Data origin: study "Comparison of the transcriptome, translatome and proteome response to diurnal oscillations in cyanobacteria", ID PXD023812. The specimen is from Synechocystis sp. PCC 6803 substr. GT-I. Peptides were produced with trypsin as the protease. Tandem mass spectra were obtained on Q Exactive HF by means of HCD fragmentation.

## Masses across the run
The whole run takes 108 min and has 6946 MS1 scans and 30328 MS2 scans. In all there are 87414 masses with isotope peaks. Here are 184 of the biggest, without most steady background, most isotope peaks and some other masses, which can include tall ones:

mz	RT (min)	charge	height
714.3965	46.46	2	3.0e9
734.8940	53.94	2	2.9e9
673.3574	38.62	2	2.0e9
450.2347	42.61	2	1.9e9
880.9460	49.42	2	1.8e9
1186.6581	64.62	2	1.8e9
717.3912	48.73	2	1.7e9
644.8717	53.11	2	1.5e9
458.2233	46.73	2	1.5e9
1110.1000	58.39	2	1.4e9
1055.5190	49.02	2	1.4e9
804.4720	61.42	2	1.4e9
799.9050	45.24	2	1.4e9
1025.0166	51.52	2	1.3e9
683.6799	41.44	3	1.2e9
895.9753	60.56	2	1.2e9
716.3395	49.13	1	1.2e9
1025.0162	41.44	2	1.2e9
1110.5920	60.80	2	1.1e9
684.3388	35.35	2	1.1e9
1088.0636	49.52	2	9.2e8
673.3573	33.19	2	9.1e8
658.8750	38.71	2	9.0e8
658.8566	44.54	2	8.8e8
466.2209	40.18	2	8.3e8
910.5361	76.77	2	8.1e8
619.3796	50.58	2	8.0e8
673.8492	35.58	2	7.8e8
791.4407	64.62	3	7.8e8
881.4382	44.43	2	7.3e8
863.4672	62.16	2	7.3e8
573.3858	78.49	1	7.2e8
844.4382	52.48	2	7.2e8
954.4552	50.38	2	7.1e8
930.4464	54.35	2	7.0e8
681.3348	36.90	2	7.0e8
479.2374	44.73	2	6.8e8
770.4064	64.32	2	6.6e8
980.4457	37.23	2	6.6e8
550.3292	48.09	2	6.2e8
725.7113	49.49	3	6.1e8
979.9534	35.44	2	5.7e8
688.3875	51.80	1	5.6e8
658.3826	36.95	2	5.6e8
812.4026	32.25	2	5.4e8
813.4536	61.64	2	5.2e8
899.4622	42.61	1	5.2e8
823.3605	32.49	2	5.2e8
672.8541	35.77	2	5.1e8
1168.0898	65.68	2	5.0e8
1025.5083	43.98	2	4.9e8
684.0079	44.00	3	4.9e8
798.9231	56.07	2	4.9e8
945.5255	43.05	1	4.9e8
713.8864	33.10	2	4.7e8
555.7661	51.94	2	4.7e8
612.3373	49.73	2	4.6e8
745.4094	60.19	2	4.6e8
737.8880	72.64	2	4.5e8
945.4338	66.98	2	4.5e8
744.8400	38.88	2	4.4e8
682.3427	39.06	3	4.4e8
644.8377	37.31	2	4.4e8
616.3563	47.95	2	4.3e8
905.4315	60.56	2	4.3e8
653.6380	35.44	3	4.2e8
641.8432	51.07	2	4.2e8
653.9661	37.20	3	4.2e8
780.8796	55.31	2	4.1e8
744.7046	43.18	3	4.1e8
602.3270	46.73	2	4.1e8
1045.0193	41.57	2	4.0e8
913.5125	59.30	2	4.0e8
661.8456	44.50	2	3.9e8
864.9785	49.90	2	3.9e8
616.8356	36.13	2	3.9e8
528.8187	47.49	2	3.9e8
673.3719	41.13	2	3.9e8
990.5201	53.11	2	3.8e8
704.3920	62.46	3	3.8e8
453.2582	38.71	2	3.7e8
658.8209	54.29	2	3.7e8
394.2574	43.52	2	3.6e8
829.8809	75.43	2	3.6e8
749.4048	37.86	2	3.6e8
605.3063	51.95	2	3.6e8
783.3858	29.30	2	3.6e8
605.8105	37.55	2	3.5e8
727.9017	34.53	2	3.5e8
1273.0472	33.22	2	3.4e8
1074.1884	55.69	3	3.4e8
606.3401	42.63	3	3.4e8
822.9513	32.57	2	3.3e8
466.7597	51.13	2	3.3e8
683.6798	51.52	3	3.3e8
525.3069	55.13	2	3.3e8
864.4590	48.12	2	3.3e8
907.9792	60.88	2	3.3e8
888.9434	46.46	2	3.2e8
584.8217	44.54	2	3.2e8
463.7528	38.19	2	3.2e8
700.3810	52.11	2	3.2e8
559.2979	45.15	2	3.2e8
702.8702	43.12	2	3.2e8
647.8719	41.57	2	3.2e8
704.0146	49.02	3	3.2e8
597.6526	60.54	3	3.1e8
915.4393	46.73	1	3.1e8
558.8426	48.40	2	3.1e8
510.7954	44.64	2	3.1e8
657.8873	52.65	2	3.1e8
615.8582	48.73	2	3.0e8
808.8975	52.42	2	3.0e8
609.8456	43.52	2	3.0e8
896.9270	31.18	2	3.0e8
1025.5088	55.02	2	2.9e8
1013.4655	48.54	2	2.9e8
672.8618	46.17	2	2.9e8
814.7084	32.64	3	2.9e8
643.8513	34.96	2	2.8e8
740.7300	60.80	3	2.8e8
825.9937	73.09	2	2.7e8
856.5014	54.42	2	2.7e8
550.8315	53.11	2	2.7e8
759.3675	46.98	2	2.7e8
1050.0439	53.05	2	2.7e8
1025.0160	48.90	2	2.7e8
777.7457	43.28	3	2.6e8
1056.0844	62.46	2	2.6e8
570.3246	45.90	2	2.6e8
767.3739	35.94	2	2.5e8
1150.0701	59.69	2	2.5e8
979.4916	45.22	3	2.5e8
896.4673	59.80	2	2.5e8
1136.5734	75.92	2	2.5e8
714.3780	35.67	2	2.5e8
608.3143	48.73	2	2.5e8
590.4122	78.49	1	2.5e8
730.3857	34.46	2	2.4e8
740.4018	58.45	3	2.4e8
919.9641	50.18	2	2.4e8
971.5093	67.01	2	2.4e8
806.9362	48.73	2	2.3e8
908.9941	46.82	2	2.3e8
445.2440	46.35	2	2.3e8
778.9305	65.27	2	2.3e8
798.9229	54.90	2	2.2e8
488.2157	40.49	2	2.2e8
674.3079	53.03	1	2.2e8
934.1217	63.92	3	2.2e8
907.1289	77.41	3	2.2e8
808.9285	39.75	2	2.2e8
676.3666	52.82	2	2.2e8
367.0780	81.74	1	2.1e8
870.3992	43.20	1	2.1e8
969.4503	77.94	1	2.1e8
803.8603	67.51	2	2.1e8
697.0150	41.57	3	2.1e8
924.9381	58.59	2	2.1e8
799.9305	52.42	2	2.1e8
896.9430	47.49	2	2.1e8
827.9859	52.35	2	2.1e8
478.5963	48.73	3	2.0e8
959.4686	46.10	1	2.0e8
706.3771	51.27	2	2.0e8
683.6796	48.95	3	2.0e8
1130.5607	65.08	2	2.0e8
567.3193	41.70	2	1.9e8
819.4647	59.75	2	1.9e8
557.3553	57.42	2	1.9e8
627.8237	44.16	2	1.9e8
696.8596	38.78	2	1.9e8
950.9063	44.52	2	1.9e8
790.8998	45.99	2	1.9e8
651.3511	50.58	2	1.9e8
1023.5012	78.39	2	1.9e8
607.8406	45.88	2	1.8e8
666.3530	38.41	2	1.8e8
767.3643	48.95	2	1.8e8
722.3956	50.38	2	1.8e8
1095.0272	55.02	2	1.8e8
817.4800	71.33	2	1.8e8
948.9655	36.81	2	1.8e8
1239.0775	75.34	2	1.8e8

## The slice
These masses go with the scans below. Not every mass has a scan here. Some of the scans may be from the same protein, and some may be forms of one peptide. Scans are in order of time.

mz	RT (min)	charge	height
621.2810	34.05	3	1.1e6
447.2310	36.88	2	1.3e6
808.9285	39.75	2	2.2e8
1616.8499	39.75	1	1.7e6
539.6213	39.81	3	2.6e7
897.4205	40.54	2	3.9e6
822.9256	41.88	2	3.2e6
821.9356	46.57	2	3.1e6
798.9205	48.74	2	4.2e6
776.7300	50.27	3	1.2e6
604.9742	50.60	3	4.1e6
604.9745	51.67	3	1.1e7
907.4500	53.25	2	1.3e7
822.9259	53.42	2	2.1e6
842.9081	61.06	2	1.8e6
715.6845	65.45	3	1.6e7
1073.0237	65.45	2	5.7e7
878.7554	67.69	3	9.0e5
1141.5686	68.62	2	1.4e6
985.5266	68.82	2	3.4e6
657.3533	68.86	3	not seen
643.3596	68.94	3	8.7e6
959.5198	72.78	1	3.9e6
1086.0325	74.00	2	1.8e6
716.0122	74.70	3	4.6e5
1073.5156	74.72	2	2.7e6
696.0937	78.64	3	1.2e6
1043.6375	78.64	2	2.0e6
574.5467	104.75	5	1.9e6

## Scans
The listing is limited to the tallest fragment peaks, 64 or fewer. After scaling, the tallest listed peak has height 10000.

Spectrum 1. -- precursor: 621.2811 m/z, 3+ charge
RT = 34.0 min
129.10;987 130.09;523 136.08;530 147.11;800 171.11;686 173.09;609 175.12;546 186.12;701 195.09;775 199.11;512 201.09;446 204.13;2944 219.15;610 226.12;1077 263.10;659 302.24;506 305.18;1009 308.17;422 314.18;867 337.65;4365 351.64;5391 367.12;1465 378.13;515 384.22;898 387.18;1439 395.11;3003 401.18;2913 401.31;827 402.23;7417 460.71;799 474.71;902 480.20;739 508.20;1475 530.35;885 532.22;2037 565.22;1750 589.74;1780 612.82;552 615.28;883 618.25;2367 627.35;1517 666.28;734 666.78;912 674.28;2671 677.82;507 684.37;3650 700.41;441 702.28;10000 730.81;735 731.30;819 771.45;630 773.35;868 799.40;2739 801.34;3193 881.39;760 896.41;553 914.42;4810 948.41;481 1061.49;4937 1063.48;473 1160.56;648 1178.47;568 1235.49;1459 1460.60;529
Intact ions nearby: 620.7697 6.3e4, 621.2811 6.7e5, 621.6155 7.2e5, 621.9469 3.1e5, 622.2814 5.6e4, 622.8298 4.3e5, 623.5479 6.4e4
Leading candidate: C(pyrocam)GGHLGHVFDDGPQPTGK (70%)
From: peptide-methionine (R)-S-oxide reductase (sll1680, P72779), if the peptide is right
Labelled peaks: 129.10: y1-H2O, 130.09: y1-NH3, 147.11: y1, 171.11: int. LG, 186.12: y2-H2O, 195.09: int. GH, 199.11: int. PT, 204.13: y2, 226.12: int. PQ, 263.10: int. FD, 305.18: y3, 308.17: int. GHL, 314.18: y6++, 351.64: b7++, 367.12: a4, 378.13: int. FDD, 384.22: y4-H2O, 395.11: b4, 401.18: b8++, 402.23: y4, 474.71: b9++, 480.20: a5, 508.20: b5, 532.22: b10++, 565.22: b6, 589.74: b11++, 615.28: parent-H2O+++, 618.25: b12++, 627.35: y6, 666.78: b13++, 674.28: a7, 677.82: y13++, 684.37: y7, 702.28: b7, 730.81: b14++, 731.30: b14++ isotope, 773.35: a8, 799.40: y8, 801.34: b8, 896.41: y9-H2O, 914.42: y9, 948.41: b9, 1061.49: y10, 1160.56: y11, 1178.47: b11, 1235.49: b12, 1460.60: b14

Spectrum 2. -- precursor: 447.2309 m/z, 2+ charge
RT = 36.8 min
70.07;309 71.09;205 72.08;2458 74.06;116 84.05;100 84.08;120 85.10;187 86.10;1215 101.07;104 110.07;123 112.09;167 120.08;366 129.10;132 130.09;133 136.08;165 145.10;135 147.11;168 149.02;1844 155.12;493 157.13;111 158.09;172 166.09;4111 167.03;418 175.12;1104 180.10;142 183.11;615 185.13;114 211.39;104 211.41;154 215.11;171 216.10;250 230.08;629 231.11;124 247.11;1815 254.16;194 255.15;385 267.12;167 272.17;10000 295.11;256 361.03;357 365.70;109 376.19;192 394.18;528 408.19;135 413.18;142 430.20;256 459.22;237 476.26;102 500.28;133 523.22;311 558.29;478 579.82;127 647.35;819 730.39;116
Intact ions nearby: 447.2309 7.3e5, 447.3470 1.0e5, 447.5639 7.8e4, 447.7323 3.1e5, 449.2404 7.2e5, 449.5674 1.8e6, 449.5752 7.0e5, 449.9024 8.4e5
Leading candidate: VM(ox)FLDPR (99%)
From: Uncharacterized protein slr1128 (slr1128, P72655)
Labelled peaks: 70.07: P immonium, 72.08: V immonium, 86.10: L/I immonium, 112.09: R-NH3 immonium, 120.08: F immonium, 158.09: y1-NH3, 175.12: y1, 183.11: b2-CH4SO, 247.11: b2, 254.16: y2-H2O, 255.15: y2-NH3, 267.12: int. M(ox)F-CO, 272.17: y2, 295.11: int. M(ox)F, 376.19: int. FLD, 394.18: b3, 408.19: int. M(ox)FL, 500.28: y4, 523.22: int. M(ox)FLD, 558.29: b5-CH4SO, 647.35: y5, 730.39: y6-CH4SO

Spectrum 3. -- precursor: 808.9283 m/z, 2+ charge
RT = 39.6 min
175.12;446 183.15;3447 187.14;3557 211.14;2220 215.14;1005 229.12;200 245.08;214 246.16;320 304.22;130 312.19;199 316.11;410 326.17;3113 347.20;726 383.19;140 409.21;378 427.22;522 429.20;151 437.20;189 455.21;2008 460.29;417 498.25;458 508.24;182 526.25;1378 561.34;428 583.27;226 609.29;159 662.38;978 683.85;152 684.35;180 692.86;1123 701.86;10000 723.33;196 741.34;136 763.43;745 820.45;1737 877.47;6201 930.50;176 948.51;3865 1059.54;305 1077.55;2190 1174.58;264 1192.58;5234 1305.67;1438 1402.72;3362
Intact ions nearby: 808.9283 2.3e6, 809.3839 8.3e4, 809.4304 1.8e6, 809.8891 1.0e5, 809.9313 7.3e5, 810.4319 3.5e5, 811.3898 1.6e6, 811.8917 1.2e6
Leading candidate: TIPLDEAGGTTTLTAR (99%)
From: Photosystem II extrinsic protein V (psbV, Q55013)
Labelled peaks: 175.12: y1, 183.15: int. IP-CO, 187.14: a2, 211.14: int. IP, 215.14: b2, 229.12: int. LD, 245.08: int. DE, 246.16: y2, 312.19: b3, 316.11: int. DEA, 326.17: int. PLD, 347.20: y3, 429.20: int. LDEA, 455.21: int. PLDE, 460.29: y4, 526.25: int. PLDEA, 561.34: y5, 583.27: int. PLDEAG, 662.38: y6, 692.86: y14-H2O++, 701.86: y14++, 763.43: y7, 820.45: y8, 877.47: y9, 930.50: y10-H2O, 948.51: y10, 1059.54: y11-H2O, 1077.55: y11, 1174.58: y12-H2O, 1192.58: y12, 1305.67: y13, 1402.72: y14

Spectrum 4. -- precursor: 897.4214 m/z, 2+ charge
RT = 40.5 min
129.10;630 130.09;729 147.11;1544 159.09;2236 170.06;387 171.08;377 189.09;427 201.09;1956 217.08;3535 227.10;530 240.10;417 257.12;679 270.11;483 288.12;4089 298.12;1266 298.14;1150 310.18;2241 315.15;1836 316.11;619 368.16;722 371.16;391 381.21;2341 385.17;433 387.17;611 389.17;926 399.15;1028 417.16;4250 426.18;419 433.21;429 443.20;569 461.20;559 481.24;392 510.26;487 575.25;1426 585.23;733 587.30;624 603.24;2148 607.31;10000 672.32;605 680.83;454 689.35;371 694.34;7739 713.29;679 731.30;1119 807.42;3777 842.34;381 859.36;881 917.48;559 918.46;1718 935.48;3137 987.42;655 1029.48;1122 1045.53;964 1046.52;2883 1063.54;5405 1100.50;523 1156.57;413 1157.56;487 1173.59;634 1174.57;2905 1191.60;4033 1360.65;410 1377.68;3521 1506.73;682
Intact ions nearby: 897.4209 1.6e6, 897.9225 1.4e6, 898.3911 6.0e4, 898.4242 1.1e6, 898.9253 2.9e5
Leading candidate: TDAEWQQQLSPEAYK (99%)
From: peptide-methionine (R)-S-oxide reductase (sll1680, P72779)
Labelled peaks: 129.10: y1-H2O, 130.09: y1-NH3, 147.11: y1, 159.09: W immonium, 189.09: a2, 201.09: int. AE, 217.08: b2, 227.10: int. PE, 257.12: int. QQ, 270.11: b3-H2O, 288.12: b3, 298.14: int. PEA, 310.18: y2, 315.15: int. WQ, 316.11: int. DAE, 381.21: y3, 385.17: int. SPEA, 387.17: int. AEW, 389.17: a4, 399.15: b4-H2O, 417.16: b4, 443.20: int. WQQ, 461.20: int. PEAY, 510.26: y4, 575.25: a5, 585.23: b5-H2O, 587.30: y10-H2O++, 603.24: b5, 607.31: y5, 680.83: y11-NH3++, 689.35: y11++, 694.34: y6, 713.29: b6-H2O, 731.30: b6, 807.42: y7, 842.34: b7-NH3, 859.36: b7, 917.48: y8-H2O, 918.46: y8-NH3, 935.48: y8, 987.42: b8, 1045.53: y9-H2O, 1046.52: y9-NH3, 1063.54: y9, 1100.50: b9, 1173.59: y10-H2O, 1174.57: y10-NH3, 1191.60: y10, 1360.65: y11-NH3, 1377.68: y11, 1506.73: y12

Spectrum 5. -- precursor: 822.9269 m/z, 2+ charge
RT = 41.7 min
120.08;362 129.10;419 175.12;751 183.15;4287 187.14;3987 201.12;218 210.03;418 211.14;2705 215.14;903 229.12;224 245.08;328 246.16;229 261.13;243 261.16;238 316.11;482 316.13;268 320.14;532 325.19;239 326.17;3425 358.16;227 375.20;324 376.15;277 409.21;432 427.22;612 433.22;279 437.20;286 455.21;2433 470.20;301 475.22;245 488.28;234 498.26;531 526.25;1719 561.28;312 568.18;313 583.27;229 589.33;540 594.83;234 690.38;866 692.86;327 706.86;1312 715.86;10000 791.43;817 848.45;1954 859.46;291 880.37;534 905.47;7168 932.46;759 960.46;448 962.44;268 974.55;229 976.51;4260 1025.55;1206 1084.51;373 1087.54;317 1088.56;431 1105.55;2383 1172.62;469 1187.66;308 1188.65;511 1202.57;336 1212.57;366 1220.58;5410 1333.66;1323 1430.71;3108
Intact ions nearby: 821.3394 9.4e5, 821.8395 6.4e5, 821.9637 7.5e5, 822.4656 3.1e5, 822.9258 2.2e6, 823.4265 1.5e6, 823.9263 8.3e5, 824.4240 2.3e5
Compared with scan 3, the neutral mass is about 28.00 Da heavier. Recurring here: that scan's b2, y1 and y2. Shifted by that mass: scan 3's y3 to 375.20, y4 to 488.28, y5 to 589.33, y6 to 690.38, y7 to 791.43.
Leading candidate: TIPLDEAGGTTTLT(fo)AR (90%)
From: Photosystem II extrinsic protein V (psbV, Q55013)
Labelled peaks: 175.12: y1, 183.15: int. IP-CO, 187.14: a2, 201.12: int. LD-CO, 211.14: int. IP, 215.14: b2, 229.12: int. LD, 245.08: int. DE, 246.16: y2, 316.11: int. DEA, 326.17: int. PLD, 358.16: int. LDE, 375.20: y3, 455.21: int. PLDE, 488.28: y4, 526.25: int. PLDEA, 583.27: int. PLDEAG, 589.33: y5, 690.38: y6, 706.86: y14-H2O++, 715.86: y14++, 791.43: y7, 848.45: y8, 905.47: y9, 976.51: y10, 1087.54: y11-H2O, 1105.55: y11, 1202.57: y12-H2O, 1220.58: y12, 1333.66: y13, 1430.71: y14

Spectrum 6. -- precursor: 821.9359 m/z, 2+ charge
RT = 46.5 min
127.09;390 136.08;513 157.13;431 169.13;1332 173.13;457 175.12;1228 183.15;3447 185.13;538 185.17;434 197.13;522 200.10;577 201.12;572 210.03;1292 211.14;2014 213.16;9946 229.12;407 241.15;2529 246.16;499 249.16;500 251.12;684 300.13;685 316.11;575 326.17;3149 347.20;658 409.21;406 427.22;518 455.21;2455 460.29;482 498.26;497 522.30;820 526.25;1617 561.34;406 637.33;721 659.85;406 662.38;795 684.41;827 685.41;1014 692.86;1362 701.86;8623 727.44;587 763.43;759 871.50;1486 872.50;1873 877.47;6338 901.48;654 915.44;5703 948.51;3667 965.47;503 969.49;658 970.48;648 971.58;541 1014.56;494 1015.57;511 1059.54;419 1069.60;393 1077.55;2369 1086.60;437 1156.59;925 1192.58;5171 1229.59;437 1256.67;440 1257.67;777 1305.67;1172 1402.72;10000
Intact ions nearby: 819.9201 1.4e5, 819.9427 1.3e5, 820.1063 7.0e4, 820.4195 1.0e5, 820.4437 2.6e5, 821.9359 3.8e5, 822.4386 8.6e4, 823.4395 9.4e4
Relative to scan 3, the neutral mass is about 26.02 Da heavier. Shared peaks include that scan's y7, y9, y10, y11, y12, y13, y14 and y14++. Shifted by that mass: that scan's b2 to 241.15.
Leading candidate: (+26)-TIPLDEAGGTTTLTAR (75%)
From: Photosystem II extrinsic protein V (psbV, Q55013), if the peptide is right
Labelled peaks: 175.12: y1, 183.15: int. IP-CO, 201.12: int. LD-CO, 211.14: int. IP, 213.16: a2, 229.12: int. LD, 241.15: b2, 246.16: y2, 316.11: int. DEA, 326.17: int. PLD, 347.20: y3, 455.21: int. PLDE, 460.29: y4, 526.25: int. PLDEA, 561.34: y5, 662.38: y6, 692.86: y14-H2O++, 701.86: y14++, 763.43: y7, 877.47: y9, 948.51: y10, 1059.54: y11-H2O, 1077.55: y11, 1192.58: y12, 1305.67: y13, 1402.72: y14

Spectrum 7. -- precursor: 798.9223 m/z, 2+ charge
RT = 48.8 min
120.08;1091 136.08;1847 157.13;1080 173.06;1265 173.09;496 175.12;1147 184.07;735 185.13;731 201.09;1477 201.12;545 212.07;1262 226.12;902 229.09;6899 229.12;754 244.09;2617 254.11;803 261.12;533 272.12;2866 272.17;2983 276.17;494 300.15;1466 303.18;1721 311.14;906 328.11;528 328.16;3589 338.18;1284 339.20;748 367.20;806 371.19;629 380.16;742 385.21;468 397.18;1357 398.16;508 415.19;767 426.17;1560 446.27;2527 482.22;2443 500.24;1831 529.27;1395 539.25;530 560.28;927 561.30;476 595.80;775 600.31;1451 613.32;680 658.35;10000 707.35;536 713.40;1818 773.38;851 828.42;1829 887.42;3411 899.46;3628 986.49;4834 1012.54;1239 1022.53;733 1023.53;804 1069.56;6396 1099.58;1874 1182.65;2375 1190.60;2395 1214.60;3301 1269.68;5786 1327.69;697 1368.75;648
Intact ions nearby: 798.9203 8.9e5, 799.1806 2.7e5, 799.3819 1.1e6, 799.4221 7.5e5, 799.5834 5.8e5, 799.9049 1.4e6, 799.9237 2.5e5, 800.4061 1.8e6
Leading candidate: NNVSLGLADLAGAEPR (99%)
From: Photosystem II extrinsic protein V (psbV, Q55013)
Labelled peaks: 157.13: int. LA-CO, 173.09: int. AE-CO, 175.12: y1, 185.13: int. LA, 201.09: int. AE, 201.12: int. SL, 212.07: b2-NH3, 229.09: b2, 229.12: int. DL, 272.17: y2, 300.15: int. LAD, 311.14: b3-NH3, 328.16: b3, 371.19: int. ADLA, 397.18: b4-H2O, 398.16: b4-NH3, 415.19: b4, 529.27: y5, 600.31: y6, 713.40: y7, 828.42: y8, 899.46: y9, 1012.54: y10, 1069.56: y11, 1182.65: y12, 1269.68: y13, 1368.75: y14

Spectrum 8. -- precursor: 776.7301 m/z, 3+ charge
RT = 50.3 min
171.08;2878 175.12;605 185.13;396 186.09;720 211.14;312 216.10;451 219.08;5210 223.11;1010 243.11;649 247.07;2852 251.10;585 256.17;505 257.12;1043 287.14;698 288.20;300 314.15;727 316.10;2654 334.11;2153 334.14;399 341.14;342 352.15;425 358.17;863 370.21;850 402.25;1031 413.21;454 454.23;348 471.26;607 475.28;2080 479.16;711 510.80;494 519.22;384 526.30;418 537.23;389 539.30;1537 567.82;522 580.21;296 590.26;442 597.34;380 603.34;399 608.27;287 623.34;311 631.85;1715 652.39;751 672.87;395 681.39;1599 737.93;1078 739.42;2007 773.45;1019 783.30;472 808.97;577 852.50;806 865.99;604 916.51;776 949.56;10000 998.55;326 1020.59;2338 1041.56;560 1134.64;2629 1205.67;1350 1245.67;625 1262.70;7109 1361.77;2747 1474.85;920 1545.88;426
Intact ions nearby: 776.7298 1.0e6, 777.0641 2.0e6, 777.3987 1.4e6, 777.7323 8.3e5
Leading candidate: DMSYTNAALVGANAPLSLHNLR (99%)
From: Cyanophycinase (cphB, P73832)
Labelled peaks: 175.12: y1, 185.13: int. AL, 186.09: int. NA, 211.14: int. PL, 216.10: int. TN, 219.08: a2, 223.11: int. SY-CO, 243.11: int. GAN, 247.07: b2, 251.10: int. SY, 256.17: int. AAL, 257.12: int. NAA, 287.14: int. TNA, 288.20: y2, 314.15: int. GANA, 316.10: b3-H2O, 334.11: b3, 334.14: int. SYT-H2O, 352.15: int. SYT, 358.17: int. TNAA, 370.21: int. NAAL, 402.25: y3, 475.28: y8++, 479.16: b4-H2O, 510.80: y9++, 539.30: y4, 567.82: y10++, 580.21: b5-H2O, 603.34: y11++, 623.34: y12-NH3++, 631.85: y12++, 652.39: y5, 672.87: y13-NH3++, 681.39: y13++, 737.93: y14++, 739.42: y6, 773.45: y15++, 783.30: b7, 808.97: y16++, 852.50: y7, 865.99: y17++, 916.51: y18++, 949.56: y8, 1020.59: y9, 1041.56: y20++, 1134.64: y10, 1205.67: y11, 1245.67: y12-NH3, 1262.70: y12, 1361.77: y13, 1474.85: y14, 1545.88: y15

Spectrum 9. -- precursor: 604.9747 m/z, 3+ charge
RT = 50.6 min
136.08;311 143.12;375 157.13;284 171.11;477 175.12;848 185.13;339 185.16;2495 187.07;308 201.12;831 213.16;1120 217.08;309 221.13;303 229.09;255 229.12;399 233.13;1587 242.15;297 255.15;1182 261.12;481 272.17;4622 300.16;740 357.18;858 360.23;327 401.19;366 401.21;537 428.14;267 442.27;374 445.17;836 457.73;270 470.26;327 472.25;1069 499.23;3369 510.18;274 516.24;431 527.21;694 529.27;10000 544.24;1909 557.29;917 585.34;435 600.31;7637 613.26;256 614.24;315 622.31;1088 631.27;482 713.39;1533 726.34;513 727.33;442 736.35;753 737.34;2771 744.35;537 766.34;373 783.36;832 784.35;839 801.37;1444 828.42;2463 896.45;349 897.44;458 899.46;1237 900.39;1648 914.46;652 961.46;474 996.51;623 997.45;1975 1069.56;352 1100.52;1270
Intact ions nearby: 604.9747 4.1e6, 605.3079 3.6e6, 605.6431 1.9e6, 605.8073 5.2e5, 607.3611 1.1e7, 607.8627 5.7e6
Relative to scan 7, the neutral mass is about 216.07 Da heavier. The peaks in common include that scan's y1, y2, y5, y6, y7, y8, y9 and y11. Shifted by that mass: scan 7's b2 to 445.17 (b4 here), b3 to 544.24 (b5 here), b4 to 631.27 (b6 here).
Leading candidate: TN(deam)NNVSLGLADLAGAEPR (90%)
From: Photosystem II extrinsic protein V (psbV, Q55013)
Labelled peaks: 143.12: int. LG-CO, 157.13: int. LA-CO, 171.11: int. LG, 175.12: y1, 185.13: int. LA, 187.07: int. AD, 201.12: int. SL, 217.08: b2, 229.09: int. NN, 229.12: int. DL, 242.15: int. GLA, 255.15: y2-NH3, 272.17: y2, 300.16: int. LAD, 357.18: int. GLAD, 401.21: y3, 428.14: b4-NH3, 445.17: b4, 472.25: y4, 516.24: a5, 527.21: b5-NH3, 529.27: y5, 544.24: b5, 600.31: y6, 613.26: b6-H2O, 614.24: b6-NH3, 631.27: b6, 713.39: y7, 726.34: b7-H2O, 727.33: b7-NH3, 744.35: b7, 783.36: b8-H2O, 784.35: b8-NH3, 801.37: b8, 828.42: y8, 896.45: b9-H2O, 897.44: b9-NH3, 899.46: y9, 914.46: b9, 1069.56: y11, 1100.52: b11

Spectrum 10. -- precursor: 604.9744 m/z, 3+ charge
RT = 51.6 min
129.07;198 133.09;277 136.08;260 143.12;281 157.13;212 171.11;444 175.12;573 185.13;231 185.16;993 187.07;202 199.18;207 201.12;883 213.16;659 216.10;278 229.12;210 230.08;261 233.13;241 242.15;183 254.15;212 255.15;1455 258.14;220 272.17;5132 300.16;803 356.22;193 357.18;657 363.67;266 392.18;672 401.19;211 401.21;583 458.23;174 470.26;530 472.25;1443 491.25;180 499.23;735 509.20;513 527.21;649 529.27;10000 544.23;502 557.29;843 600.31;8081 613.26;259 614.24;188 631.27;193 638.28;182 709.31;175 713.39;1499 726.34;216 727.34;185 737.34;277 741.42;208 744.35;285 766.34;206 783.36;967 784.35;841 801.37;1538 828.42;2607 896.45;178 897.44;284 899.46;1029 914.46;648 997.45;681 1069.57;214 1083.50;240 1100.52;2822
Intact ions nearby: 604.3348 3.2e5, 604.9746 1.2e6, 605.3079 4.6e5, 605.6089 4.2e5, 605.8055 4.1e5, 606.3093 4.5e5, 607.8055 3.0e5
The same precursor as scan 9. A modification may sit on another residue here, which would move the fragments between the two sites. Shared peaks include that scan's y3, y4, y5, y6, y7, y8, y9 and y11.
Leading candidate: TNN(deam)NVSLGLADLAGAEPR (70%); alternatively TNNN(deam)VSLGLADLAGAEPR (20%); alternatively TN(deam)NNVSLGLADLAGAEPR (5%)
Localization is not certain.
From: Photosystem II extrinsic protein V (psbV, Q55013)
Labelled peaks (best match): 129.07: int. AG, 143.12: int. LG-CO, 157.13: int. LA-CO, 171.11: int. LG, 175.12: y1, 185.13: int. LA, 187.07: int. AD, 201.12: int. SL, 216.10: b2, 229.12: int. DL, 230.08: int. NN(deam), 242.15: int. GLA, 255.15: y2-NH3, 258.14: int. SLG, 272.17: y2, 300.16: int. LAD, 357.18: int. GLAD, 401.21: y3, 472.25: y4, 527.21: b5-NH3, 529.27: y5, 544.23: b5, 600.31: y6, 613.26: b6-H2O, 614.24: b6-NH3, 631.27: b6, 713.39: y7, 726.34: b7-H2O, 744.35: b7, 783.36: b8-H2O, 784.35: b8-NH3, 801.37: b8, 828.42: y8, 896.45: b9-H2O, 897.44: b9-NH3, 899.46: y9, 914.46: b9, 1069.57: y11, 1083.50: b11-NH3, 1100.52: b11

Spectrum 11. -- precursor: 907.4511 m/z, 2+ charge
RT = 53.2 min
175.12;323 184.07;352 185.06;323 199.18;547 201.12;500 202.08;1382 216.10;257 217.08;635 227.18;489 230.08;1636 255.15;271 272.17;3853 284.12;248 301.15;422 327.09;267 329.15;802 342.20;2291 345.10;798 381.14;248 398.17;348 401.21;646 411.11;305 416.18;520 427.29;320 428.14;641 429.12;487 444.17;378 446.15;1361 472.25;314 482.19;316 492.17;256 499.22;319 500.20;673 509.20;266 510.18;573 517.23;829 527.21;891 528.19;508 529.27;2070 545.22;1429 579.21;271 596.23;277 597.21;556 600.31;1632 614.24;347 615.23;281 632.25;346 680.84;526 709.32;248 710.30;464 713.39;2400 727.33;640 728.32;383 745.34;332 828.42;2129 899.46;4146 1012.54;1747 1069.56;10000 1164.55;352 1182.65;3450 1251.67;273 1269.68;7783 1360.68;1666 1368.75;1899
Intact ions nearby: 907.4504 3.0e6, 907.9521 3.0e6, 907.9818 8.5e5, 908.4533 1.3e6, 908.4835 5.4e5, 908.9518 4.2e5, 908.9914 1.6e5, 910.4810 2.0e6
Relative to scan 9, this peptide measures about 0.99 Da heavier. The peaks in common include that scan's y3, y4, y5, y6, y7, y8, y9 and y11. Moved by the same mass: scan 9's b4 to 446.15, b5 to 545.22, b6 to 632.25, b7 to 745.34.
Leading candidate: TN(deam)N(deam)NVSLGLADLAGAEPR (65%); alternatively TN(deam)NN(deam)VSLGLADLAGAEPR (30%)
Localization is not certain.
From: Photosystem II extrinsic protein V (psbV, Q55013)
Labelled peaks (best match): 175.12: y1, 201.12: int. SL, 202.08: int. N(deam)N-CO, 217.08: b2, 230.08: int. N(deam)N, 255.15: y2-NH3, 272.17: y2, 301.15: int. NVS, 329.15: int. N(deam)NV, 345.10: int. N(deam)N(deam)N, 401.21: y3, 416.18: int. N(deam)NVS, 428.14: b4-H2O, 429.12: b4-NH3, 444.17: int. N(deam)N(deam)NV, 446.15: b4, 472.25: y4, 517.23: a5, 527.21: b5-H2O, 528.19: b5-NH3, 529.27: y5, 545.22: b5, 600.31: y6, 614.24: b6-H2O, 615.23: b6-NH3, 632.25: b6, 713.39: y7, 727.33: b7-H2O, 745.34: b7, 828.42: y8, 899.46: y9, 1012.54: y10, 1069.56: y11, 1182.65: y12, 1251.67: y13-H2O, 1269.68: y13, 1368.75: y14

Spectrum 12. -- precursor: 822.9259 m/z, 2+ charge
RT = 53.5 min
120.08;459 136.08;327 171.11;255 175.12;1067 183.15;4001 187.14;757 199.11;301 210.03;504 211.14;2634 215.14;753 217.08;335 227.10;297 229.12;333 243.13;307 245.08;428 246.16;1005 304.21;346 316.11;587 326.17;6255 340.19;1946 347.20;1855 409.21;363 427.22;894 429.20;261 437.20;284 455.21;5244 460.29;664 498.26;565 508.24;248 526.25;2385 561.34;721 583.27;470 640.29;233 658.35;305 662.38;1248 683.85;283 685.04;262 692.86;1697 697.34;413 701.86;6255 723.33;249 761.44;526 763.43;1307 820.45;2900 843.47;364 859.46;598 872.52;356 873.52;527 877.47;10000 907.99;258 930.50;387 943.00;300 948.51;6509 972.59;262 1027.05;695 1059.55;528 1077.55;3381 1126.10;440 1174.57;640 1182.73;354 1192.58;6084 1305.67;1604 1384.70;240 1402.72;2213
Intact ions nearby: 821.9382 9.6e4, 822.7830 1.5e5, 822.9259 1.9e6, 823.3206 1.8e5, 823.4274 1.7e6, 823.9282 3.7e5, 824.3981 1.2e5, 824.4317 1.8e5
Leading candidate: T(fo)IPLDEAGGTTTLTAR (50%); alternatively (fo)-TIPLDEAGGTTTLTAR (40%)
Localization is not certain.
From: Photosystem II extrinsic protein V (psbV, Q55013)
Labelled peaks (best match): 175.12: y1, 183.15: int. IP-CO, 211.14: int. IP, 215.14: a2, 217.08: int. DE-CO, 229.12: int. LD, 243.13: b2, 245.08: int. DE, 246.16: y2, 316.11: int. DEA, 326.17: int. PLD, 340.19: b3, 347.20: y3, 429.20: int. LDEA, 455.21: int. PLDE, 460.29: y4, 526.25: int. PLDEA, 561.34: y5, 583.27: int. PLDEAG, 662.38: y6, 692.86: y14-H2O++, 697.34: b6, 701.86: y14++, 763.43: y7, 820.45: y8, 859.46: y9-H2O, 877.47: y9, 930.50: y10-H2O, 948.51: y10, 1059.55: y11-H2O, 1077.55: y11, 1174.57: y12-H2O, 1192.58: y12, 1305.67: y13, 1384.70: y14-H2O, 1402.72: y14

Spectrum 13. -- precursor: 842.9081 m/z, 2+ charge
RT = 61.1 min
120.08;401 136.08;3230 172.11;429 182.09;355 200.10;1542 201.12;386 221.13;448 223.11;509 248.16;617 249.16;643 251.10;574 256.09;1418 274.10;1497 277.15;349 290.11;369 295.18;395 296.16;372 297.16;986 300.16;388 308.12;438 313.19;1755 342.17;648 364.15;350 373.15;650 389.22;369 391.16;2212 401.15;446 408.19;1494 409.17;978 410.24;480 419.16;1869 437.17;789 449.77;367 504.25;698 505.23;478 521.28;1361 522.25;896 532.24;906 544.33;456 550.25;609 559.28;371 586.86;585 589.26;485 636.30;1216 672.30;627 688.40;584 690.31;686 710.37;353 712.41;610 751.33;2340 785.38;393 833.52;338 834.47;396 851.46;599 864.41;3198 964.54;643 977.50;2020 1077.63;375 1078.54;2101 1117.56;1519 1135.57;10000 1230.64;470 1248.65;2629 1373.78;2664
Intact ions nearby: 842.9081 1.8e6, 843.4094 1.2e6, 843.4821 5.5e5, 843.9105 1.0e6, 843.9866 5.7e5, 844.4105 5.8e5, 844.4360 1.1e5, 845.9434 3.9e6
Leading candidate: EGSYLGTLIDDLC(cam)TK (99%)
From: tRNA uridine 5-carboxymethylaminomethyl modification enzyme MnmG (mnmG, Q55694)
Labelled peaks: 136.08: Y immonium, 223.11: int. SY-CO, 248.16: y2, 249.16: int. YL-CO, 251.10: int. SY, 256.09: b3-H2O, 274.10: b3, 277.15: int. YL, 290.11: int. GSY-H2O, 308.12: int. GSY, 391.16: y3-NH3, 408.19: y3, 409.17: a4, 419.16: b4-H2O, 437.17: b4, 504.25: y4-NH3, 521.28: y4, 522.25: a5, 532.24: b5-H2O, 550.25: b5, 559.28: y10-H2O++, 589.26: b6-H2O, 636.30: y5, 690.31: b7-H2O, 751.33: y6, 864.41: y7, 977.50: y8, 1078.54: y9, 1117.56: y10-H2O, 1135.57: y10, 1230.64: y11-H2O, 1248.65: y11

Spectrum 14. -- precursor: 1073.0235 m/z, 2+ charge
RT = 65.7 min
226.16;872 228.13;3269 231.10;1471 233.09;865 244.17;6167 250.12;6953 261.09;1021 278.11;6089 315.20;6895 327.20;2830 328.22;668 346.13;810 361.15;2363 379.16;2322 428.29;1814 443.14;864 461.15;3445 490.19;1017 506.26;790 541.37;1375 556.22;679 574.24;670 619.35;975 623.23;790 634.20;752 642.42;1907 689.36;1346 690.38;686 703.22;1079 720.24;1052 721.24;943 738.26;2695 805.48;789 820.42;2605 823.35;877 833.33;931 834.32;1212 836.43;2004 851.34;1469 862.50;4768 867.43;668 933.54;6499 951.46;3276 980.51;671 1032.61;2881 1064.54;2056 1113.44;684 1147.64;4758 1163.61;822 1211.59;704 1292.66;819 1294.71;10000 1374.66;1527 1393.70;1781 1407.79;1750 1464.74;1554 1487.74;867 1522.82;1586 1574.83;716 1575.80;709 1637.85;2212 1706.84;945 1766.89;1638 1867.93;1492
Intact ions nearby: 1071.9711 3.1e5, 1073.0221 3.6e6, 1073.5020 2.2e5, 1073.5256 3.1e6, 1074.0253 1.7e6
Leading candidate: NYTEDDIFDVAGYTLIAPK (99%)
From: Photosystem II extrinsic protein V (psbV, Q55013)
Labelled peaks: 226.16: y2-H2O, 228.13: int. VAG, 231.10: int. TE, 244.17: y2, 250.12: a2, 261.09: b2-NH3, 278.11: b2, 315.20: y3, 328.22: int. TLI, 346.13: int. TED, 361.15: b3-H2O, 379.16: b3, 428.29: y4, 461.15: int. TEDD, 490.19: b4-H2O, 541.37: y5, 623.23: b5, 642.42: y6, 720.24: b6-H2O, 721.24: b6-NH3, 738.26: b6, 805.48: y7, 823.35: a7, 833.33: b7-H2O, 834.32: b7-NH3, 851.34: b7, 862.50: y8, 933.54: y9, 1032.61: y10, 1113.44: b9, 1147.64: y11, 1294.71: y12, 1407.79: y13, 1522.82: y14, 1637.85: y15, 1766.89: y16, 1867.93: y17

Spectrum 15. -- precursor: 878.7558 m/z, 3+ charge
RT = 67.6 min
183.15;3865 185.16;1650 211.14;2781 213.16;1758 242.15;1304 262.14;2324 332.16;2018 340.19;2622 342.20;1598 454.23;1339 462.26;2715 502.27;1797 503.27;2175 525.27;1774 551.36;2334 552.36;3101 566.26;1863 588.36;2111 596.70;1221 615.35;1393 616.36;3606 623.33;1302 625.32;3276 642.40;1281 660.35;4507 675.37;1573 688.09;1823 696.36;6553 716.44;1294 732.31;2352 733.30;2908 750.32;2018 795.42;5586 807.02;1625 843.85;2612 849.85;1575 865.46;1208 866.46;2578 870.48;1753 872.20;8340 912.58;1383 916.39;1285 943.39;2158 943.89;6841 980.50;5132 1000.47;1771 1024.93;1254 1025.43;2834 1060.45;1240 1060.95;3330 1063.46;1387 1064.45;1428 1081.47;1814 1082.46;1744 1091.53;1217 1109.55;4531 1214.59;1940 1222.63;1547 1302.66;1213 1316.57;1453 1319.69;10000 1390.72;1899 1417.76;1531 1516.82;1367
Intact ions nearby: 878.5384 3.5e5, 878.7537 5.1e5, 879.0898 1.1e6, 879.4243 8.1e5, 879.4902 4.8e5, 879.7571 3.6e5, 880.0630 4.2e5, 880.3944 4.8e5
Leading candidate: FNSGTGWPSFYAPLENAVAYTVDK (99%)
From: peptide-methionine (R)-S-oxide reductase (sll1680, P72779)
Labelled peaks: 183.15: int. PL-CO, 211.14: int. PL, 242.15: int. AVA, 262.14: y2, 332.16: int. PSF, 340.19: int. PLE, 454.23: int. PLEN, 462.26: y4, 525.27: int. PLENA, 566.26: int. PSFYA, 625.32: y5, 660.35: y12++, 696.36: y6, 732.31: b7-H2O, 733.30: b7-NH3, 750.32: b7, 795.42: y7, 866.46: y8, 916.39: b9-H2O, 980.50: y9, 1063.46: b10-H2O, 1064.45: b10-NH3, 1081.47: b10, 1091.53: y10-H2O, 1109.55: y10, 1222.63: y11, 1302.66: y12-NH3, 1319.69: y12, 1390.72: y13

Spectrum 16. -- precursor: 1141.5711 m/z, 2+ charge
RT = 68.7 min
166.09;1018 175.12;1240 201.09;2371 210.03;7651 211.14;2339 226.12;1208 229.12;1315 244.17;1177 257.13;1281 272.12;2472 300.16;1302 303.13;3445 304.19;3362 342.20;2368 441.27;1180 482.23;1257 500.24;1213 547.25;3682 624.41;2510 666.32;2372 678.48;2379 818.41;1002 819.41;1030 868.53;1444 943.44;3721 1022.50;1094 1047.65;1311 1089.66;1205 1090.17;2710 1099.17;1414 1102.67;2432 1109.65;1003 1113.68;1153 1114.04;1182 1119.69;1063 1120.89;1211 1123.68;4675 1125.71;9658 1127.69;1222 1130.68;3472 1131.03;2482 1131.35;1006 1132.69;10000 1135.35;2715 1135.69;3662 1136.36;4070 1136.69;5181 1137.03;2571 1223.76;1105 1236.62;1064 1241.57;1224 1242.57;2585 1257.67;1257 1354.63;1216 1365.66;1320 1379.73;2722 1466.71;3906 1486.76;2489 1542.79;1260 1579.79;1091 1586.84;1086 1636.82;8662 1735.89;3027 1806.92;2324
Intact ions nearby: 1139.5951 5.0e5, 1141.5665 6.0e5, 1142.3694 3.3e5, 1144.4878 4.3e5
Leading candidate: AGEFAAVGLTETLNELGFETGR (90%)
From: tRNA uridine 5-carboxymethylaminomethyl modification enzyme MnmG (mnmG, Q55694)
Labelled peaks: 175.12: y1, 547.25: b6, 666.32: y6, 1022.50: y9, 1236.62: y11, 1365.66: y12, 1466.71: y13, 1579.79: y14, 1636.82: y15, 1735.89: y16, 1806.92: y17

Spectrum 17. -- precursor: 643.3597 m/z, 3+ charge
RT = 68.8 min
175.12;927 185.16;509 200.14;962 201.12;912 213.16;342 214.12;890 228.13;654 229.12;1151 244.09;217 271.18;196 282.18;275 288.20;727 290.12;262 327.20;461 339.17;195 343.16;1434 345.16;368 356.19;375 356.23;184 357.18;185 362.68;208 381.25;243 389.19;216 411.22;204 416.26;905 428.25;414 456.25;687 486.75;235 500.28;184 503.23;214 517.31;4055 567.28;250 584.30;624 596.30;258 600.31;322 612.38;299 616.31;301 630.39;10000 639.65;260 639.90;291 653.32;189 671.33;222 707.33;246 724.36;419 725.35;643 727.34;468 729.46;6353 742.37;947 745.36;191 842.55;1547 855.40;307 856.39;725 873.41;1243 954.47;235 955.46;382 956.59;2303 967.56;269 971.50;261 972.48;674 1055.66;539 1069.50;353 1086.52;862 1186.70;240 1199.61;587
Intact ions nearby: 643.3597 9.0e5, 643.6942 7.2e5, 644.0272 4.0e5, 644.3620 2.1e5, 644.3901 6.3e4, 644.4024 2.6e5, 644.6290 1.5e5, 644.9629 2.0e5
Leading candidate: VENLQSAMVNLVLTQIR (99%)
From: Uncharacterized protein slr1128 (slr1128, P72655)
Labelled peaks: 175.12: y1, 185.16: int. LV-CO, 200.14: int. NL-CO, 201.12: a2, 213.16: int. LV, 214.12: int. VN, 228.13: int. NL, 229.12: b2, 244.09: int. EN, 271.18: y2-NH3, 288.20: y2, 290.12: int. SAM, 327.20: int. VNL, 339.17: int. ENL-H2O, 343.16: b3, 345.16: int. MVN, 356.19: int. NLQ, 356.23: y6-H2O++, 357.18: int. ENL, 389.19: int. SAMV, 416.26: y3, 428.25: a4, 456.25: b4, 500.28: y4-NH3, 517.31: y4, 567.28: b5-NH3, 584.30: b5, 612.38: y5-H2O, 630.39: y5, 653.32: b6-H2O, 671.33: b6, 724.36: b7-H2O, 725.35: b7-NH3, 729.46: y6, 742.37: b7, 842.55: y7, 855.40: b8-H2O, 856.39: b8-NH3, 873.41: b8, 954.47: b9-H2O, 955.46: b9-NH3, 956.59: y8, 972.48: b9, 1055.66: y9, 1069.50: b10-NH3, 1086.52: b10, 1186.70: y10, 1199.61: b11

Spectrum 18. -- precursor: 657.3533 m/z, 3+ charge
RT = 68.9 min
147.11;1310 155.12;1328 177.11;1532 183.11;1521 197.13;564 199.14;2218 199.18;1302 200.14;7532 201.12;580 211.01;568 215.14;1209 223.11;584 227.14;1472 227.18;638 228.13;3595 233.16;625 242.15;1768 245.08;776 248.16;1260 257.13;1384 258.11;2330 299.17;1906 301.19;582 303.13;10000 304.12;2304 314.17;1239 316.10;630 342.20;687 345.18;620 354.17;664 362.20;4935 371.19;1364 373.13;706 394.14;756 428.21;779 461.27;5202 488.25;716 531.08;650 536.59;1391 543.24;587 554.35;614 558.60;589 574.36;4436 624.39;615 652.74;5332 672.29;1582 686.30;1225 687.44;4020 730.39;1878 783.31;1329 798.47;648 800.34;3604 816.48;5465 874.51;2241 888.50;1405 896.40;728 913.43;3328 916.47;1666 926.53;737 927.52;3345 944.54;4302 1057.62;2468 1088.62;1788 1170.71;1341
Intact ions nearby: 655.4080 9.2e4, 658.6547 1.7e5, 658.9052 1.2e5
Leading candidate: NLAEDEQLLQELLVNTK (99%)
From: Anthranilate synthase component I-like protein (trpE2, P74130)
Labelled peaks: 147.11: y1, 199.18: int. LL-CO, 200.14: a2, 227.18: int. LL, 228.13: b2, 242.15: int. QL, 245.08: int. ED, 248.16: y2, 258.11: int. EQ, 299.17: b3, 314.17: int. LAE, 345.18: y3-NH3, 362.20: y3, 371.19: int. EQL, 373.13: int. DEQ, 428.21: b4, 461.27: y4, 543.24: b5, 574.36: y5, 672.29: b6, 687.44: y6, 783.31: b7-NH3, 798.47: y7-H2O, 800.34: b7, 816.48: y7, 896.40: b8-NH3, 913.43: b8, 926.53: y8-H2O, 927.52: y8-NH3, 944.54: y8, 1057.62: y9, 1170.71: y10

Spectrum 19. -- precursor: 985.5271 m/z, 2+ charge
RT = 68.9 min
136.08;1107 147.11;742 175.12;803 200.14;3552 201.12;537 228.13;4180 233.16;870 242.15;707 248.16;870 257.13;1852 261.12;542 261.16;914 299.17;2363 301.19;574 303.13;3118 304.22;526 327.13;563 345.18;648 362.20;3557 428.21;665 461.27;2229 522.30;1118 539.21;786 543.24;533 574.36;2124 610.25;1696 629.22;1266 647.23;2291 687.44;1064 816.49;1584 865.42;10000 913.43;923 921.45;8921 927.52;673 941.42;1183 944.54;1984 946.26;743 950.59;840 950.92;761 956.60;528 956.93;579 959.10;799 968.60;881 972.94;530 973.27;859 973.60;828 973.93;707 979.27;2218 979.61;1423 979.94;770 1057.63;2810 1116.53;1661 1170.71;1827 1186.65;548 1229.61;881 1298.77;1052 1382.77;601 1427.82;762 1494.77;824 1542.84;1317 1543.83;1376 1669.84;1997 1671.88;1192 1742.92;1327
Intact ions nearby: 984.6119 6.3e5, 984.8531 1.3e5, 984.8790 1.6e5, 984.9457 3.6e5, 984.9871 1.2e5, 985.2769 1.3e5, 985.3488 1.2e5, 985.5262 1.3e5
Same neutral mass as scan 18, at another charge and at about the same time. Recurring here: that scan's y3, y4, y5, y6, y7, y8, y9 and y10.
Leading candidate: NLAEDEQLLQELLVNTK (99%)
From: Anthranilate synthase component I-like protein (trpE2, P74130)
Labelled peaks: 147.11: y1, 200.14: a2, 228.13: b2, 248.16: y2, 299.17: b3, 345.18: y3-NH3, 362.20: y3, 428.21: b4, 461.27: y4, 543.24: b5, 574.36: y5, 687.44: y6, 816.49: y7, 913.43: b8, 927.52: y8-NH3, 944.54: y8, 1057.63: y9, 1170.71: y10, 1298.77: y11, 1427.82: y12, 1542.84: y13, 1543.83: y13 isotope, 1671.88: y14, 1742.92: y15

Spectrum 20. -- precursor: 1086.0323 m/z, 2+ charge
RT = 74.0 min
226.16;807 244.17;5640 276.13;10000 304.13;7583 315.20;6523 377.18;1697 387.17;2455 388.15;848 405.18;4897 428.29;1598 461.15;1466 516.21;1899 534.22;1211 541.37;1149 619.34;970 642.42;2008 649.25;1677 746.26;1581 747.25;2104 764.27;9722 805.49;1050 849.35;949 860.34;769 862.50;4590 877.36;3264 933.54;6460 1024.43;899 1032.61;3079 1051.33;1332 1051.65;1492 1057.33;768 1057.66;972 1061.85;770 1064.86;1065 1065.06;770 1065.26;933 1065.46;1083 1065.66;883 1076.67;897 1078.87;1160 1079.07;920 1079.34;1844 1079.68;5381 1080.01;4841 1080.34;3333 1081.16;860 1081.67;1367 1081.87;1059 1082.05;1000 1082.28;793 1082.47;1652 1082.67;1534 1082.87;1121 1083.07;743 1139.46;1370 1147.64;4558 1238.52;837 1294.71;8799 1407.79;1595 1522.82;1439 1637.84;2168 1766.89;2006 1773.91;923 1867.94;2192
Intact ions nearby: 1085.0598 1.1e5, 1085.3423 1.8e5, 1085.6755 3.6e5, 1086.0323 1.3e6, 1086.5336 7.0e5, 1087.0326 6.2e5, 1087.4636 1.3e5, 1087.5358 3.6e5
Against scan 14, this peptide measures about 26.02 Da heavier. The peaks in common include that scan's y10, y11, y12, y13, y14, y15, y16 and y17. Shifted by that mass: that scan's b2 to 304.13, b3 to 405.18, b5 to 649.25, b6 to 764.27, b7 to 877.36.
Leading candidate: (+26)-NYTEDDIFDVAGYTLIAPK (75%)
From: Photosystem II extrinsic protein V (psbV, Q55013), if the peptide is right
Labelled peaks: 226.16: y2-H2O, 244.17: y2, 276.13: a2, 304.13: b2, 315.20: y3, 377.18: a3, 387.17: b3-H2O, 388.15: b3-NH3, 405.18: b3, 428.29: y4, 461.15: int. TEDD, 516.21: b4-H2O, 534.22: b4, 541.37: y5, 642.42: y6, 649.25: b5, 746.26: b6-H2O, 747.25: b6-NH3, 764.27: b6, 805.49: y7, 860.34: b7-NH3, 862.50: y8, 877.36: b7, 933.54: y9, 1024.43: b8, 1032.61: y10, 1139.46: b9, 1147.64: y11, 1238.52: b10, 1294.71: y12, 1407.79: y13, 1522.82: y14, 1637.84: y15, 1766.89: y16, 1867.94: y17

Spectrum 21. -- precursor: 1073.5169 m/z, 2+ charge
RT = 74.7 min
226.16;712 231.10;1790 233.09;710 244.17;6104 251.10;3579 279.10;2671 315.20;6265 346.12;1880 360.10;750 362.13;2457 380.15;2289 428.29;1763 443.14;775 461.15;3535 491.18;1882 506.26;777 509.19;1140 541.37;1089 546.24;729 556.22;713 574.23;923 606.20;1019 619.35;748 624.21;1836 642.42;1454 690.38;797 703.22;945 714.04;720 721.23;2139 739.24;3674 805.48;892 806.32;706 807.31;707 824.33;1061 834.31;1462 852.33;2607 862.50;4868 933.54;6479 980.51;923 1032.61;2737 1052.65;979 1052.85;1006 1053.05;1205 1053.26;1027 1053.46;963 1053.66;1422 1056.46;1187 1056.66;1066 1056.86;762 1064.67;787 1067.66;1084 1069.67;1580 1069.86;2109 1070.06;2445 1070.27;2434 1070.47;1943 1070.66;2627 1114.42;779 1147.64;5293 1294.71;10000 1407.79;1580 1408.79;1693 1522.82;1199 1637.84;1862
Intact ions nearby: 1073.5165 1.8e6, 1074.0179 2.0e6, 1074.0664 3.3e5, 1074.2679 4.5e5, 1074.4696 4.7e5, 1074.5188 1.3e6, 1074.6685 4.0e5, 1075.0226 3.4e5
Relative to scan 14, the neutral mass is about 0.99 Da heavier. The peaks in common include that scan's y8, y9, y10, y11, y12, y13, y14 and y15. Shifted by that mass: scan 14's b2 to 279.10, b3 to 380.15, b5 to 624.21, b6 to 739.24, b7 to 852.33.
Leading candidate: N(deam)YTEDDIFDVAGYTLIAPK (99%)
From: Photosystem II extrinsic protein V (psbV, Q55013)
Labelled peaks: 226.16: y2-H2O, 231.10: int. TE, 244.17: y2, 251.10: a2, 279.10: b2, 315.20: y3, 346.12: int. TED, 360.10: int. EDD, 362.13: b3-H2O, 380.15: b3, 428.29: y4, 461.15: int. TEDD, 491.18: b4-H2O, 509.19: b4, 541.37: y5, 606.20: b5-H2O, 624.21: b5, 642.42: y6, 721.23: b6-H2O, 739.24: b6, 805.48: y7, 824.33: a7, 834.31: b7-H2O, 852.33: b7, 862.50: y8, 933.54: y9, 1032.61: y10, 1114.42: b9, 1147.64: y11, 1294.71: y12, 1407.79: y13, 1408.79: y13 isotope, 1522.82: y14, 1637.84: y15

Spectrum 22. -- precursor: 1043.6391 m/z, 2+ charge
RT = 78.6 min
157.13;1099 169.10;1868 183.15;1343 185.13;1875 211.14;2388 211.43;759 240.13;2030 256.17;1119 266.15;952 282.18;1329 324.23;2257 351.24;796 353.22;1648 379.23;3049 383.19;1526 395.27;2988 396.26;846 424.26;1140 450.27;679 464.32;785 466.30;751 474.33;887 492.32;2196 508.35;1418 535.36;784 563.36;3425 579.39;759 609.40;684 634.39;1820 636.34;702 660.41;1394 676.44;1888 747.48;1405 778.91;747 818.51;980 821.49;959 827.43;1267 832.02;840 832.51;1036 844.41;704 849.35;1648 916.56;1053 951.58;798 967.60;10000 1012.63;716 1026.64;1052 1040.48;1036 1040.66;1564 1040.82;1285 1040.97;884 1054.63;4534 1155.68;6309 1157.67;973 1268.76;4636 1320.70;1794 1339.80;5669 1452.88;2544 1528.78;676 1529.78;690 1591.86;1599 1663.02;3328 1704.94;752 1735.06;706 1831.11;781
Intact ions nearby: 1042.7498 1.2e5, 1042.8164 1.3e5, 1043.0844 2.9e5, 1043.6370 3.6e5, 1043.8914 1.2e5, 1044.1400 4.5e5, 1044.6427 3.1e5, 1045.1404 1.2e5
Leading candidate: AIAPAPLLALTSPPLWTLIK (99%)
From: Penicillin-binding protein 4 (dacB, Q55728)
Labelled peaks: 157.13: a2, 169.10: int. AP, 183.15: int. PL-CO, 185.13: b2, 211.14: int. PL, 240.13: int. APA, 256.17: b3, 266.15: int. PAP, 282.18: int. IAP, 324.23: int. PLL, 353.22: b4, 379.23: int. PAPL, 383.19: int. TSPP, 395.27: int. APLL, 396.26: a5, 424.26: b5, 474.33: y4, 492.32: int. PAPLL, 508.35: int. PLLAL, 563.36: int. PAPLLA, 609.40: int. PLLALT, 634.39: b7, 660.41: y5, 747.48: b8, 818.51: b9, 832.02: y15++, 832.51: y15++ isotope, 951.58: y18++, 967.60: y8, 1054.63: y9, 1155.68: y10, 1268.76: y11, 1339.80: y12, 1452.88: y13, 1663.02: y15, 1831.11: y17

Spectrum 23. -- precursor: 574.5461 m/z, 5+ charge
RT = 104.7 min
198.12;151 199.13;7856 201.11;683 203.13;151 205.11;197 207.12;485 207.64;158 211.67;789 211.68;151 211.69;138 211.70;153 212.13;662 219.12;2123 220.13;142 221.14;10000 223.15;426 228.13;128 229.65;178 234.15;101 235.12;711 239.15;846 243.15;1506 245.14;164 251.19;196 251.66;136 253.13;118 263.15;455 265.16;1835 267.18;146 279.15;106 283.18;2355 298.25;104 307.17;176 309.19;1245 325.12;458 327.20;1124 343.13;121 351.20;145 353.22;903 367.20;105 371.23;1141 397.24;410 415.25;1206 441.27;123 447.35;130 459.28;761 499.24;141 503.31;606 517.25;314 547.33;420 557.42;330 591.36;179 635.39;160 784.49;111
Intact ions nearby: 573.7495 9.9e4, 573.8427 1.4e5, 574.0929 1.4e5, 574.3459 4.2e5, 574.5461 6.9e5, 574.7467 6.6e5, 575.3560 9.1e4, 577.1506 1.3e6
Leading candidate: no confident match

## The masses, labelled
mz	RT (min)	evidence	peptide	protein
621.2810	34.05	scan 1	C(pyrocam)GGHLGHVFDDGPQPTGK (uncertain)	peptide-methionine (R)-S-oxide reductase (P72779), if the peptide is right
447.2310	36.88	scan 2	VM(ox)FLDPR	slr1128
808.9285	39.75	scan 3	TIPLDEAGGTTTLTAR	psbV
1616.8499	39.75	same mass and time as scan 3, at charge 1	TIPLDEAGGTTTLTAR	psbV
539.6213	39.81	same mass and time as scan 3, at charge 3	TIPLDEAGGTTTLTAR	psbV
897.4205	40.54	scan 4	TDAEWQQQLSPEAYK	peptide-methionine (R)-S-oxide reductase (P72779)
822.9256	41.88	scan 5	TIPLDEAGGTTTLT(fo)AR	psbV
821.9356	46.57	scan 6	(+26)-TIPLDEAGGTTTLTAR (uncertain)	psbV, if the peptide is right
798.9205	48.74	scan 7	NNVSLGLADLAGAEPR	psbV
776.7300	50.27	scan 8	DMSYTNAALVGANAPLSLHNLR	cphB
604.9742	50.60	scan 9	TN(deam)NNVSLGLADLAGAEPR	psbV
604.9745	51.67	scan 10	TNN(deam)NVSLGLADLAGAEPR (site uncertain)	psbV
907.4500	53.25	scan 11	TN(deam)N(deam)NVSLGLADLAGAEPR (site uncertain)	psbV
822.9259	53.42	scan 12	T(fo)IPLDEAGGTTTLTAR (site uncertain)	psbV
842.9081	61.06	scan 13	EGSYLGTLIDDLC(cam)TK	mnmG
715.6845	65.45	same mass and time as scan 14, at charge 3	NYTEDDIFDVAGYTLIAPK	psbV
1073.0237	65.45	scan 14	NYTEDDIFDVAGYTLIAPK	psbV
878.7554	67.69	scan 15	FNSGTGWPSFYAPLENAVAYTVDK	peptide-methionine (R)-S-oxide reductase (P72779)
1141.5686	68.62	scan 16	AGEFAAVGLTETLNELGFETGR	mnmG
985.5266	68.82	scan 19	NLAEDEQLLQELLVNTK	trpE2
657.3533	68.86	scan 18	NLAEDEQLLQELLVNTK	trpE2
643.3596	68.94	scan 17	VENLQSAMVNLVLTQIR	slr1128
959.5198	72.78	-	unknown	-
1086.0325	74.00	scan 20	(+26)-NYTEDDIFDVAGYTLIAPK (uncertain)	psbV, if the peptide is right
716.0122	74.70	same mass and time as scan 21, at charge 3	N(deam)YTEDDIFDVAGYTLIAPK	psbV
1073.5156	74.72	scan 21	N(deam)YTEDDIFDVAGYTLIAPK	psbV
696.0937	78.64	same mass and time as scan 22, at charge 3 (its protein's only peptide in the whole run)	AIAPAPLLALTSPPLWTLIK	dacB (rests on one peptide)
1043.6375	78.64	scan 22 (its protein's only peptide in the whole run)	AIAPAPLLALTSPPLWTLIK	dacB (rests on one peptide)
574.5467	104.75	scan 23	unknown	-

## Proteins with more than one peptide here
- Scans 2 and 17: 2 peptides of Uncharacterized protein slr1128 (slr1128, P72655). These scans cover residues 101-117 and 280-286 of its 321 residues.
- Scans 3, 5, 7, 9, 10, 11, 12, 14 and 21: 4 peptides of Photosystem II extrinsic protein V (psbV, Q55013). These scans cover residues 34-49, 73-90 and 131-149 of its 160 residues. Scans 6 and 20 may belong here too.
- Scans 4 and 15: 2 peptides of peptide-methionine (R)-S-oxide reductase (sll1680, P72779). These scans cover residues 54-68 and 108-131 of its 176 residues. Scan 1 may belong here too.
- Scans 13 and 16: 2 peptides of tRNA uridine 5-carboxymethylaminomethyl modification enzyme MnmG (mnmG, Q55694). These scans cover residues 182-203 and 413-427 of its 635 residues.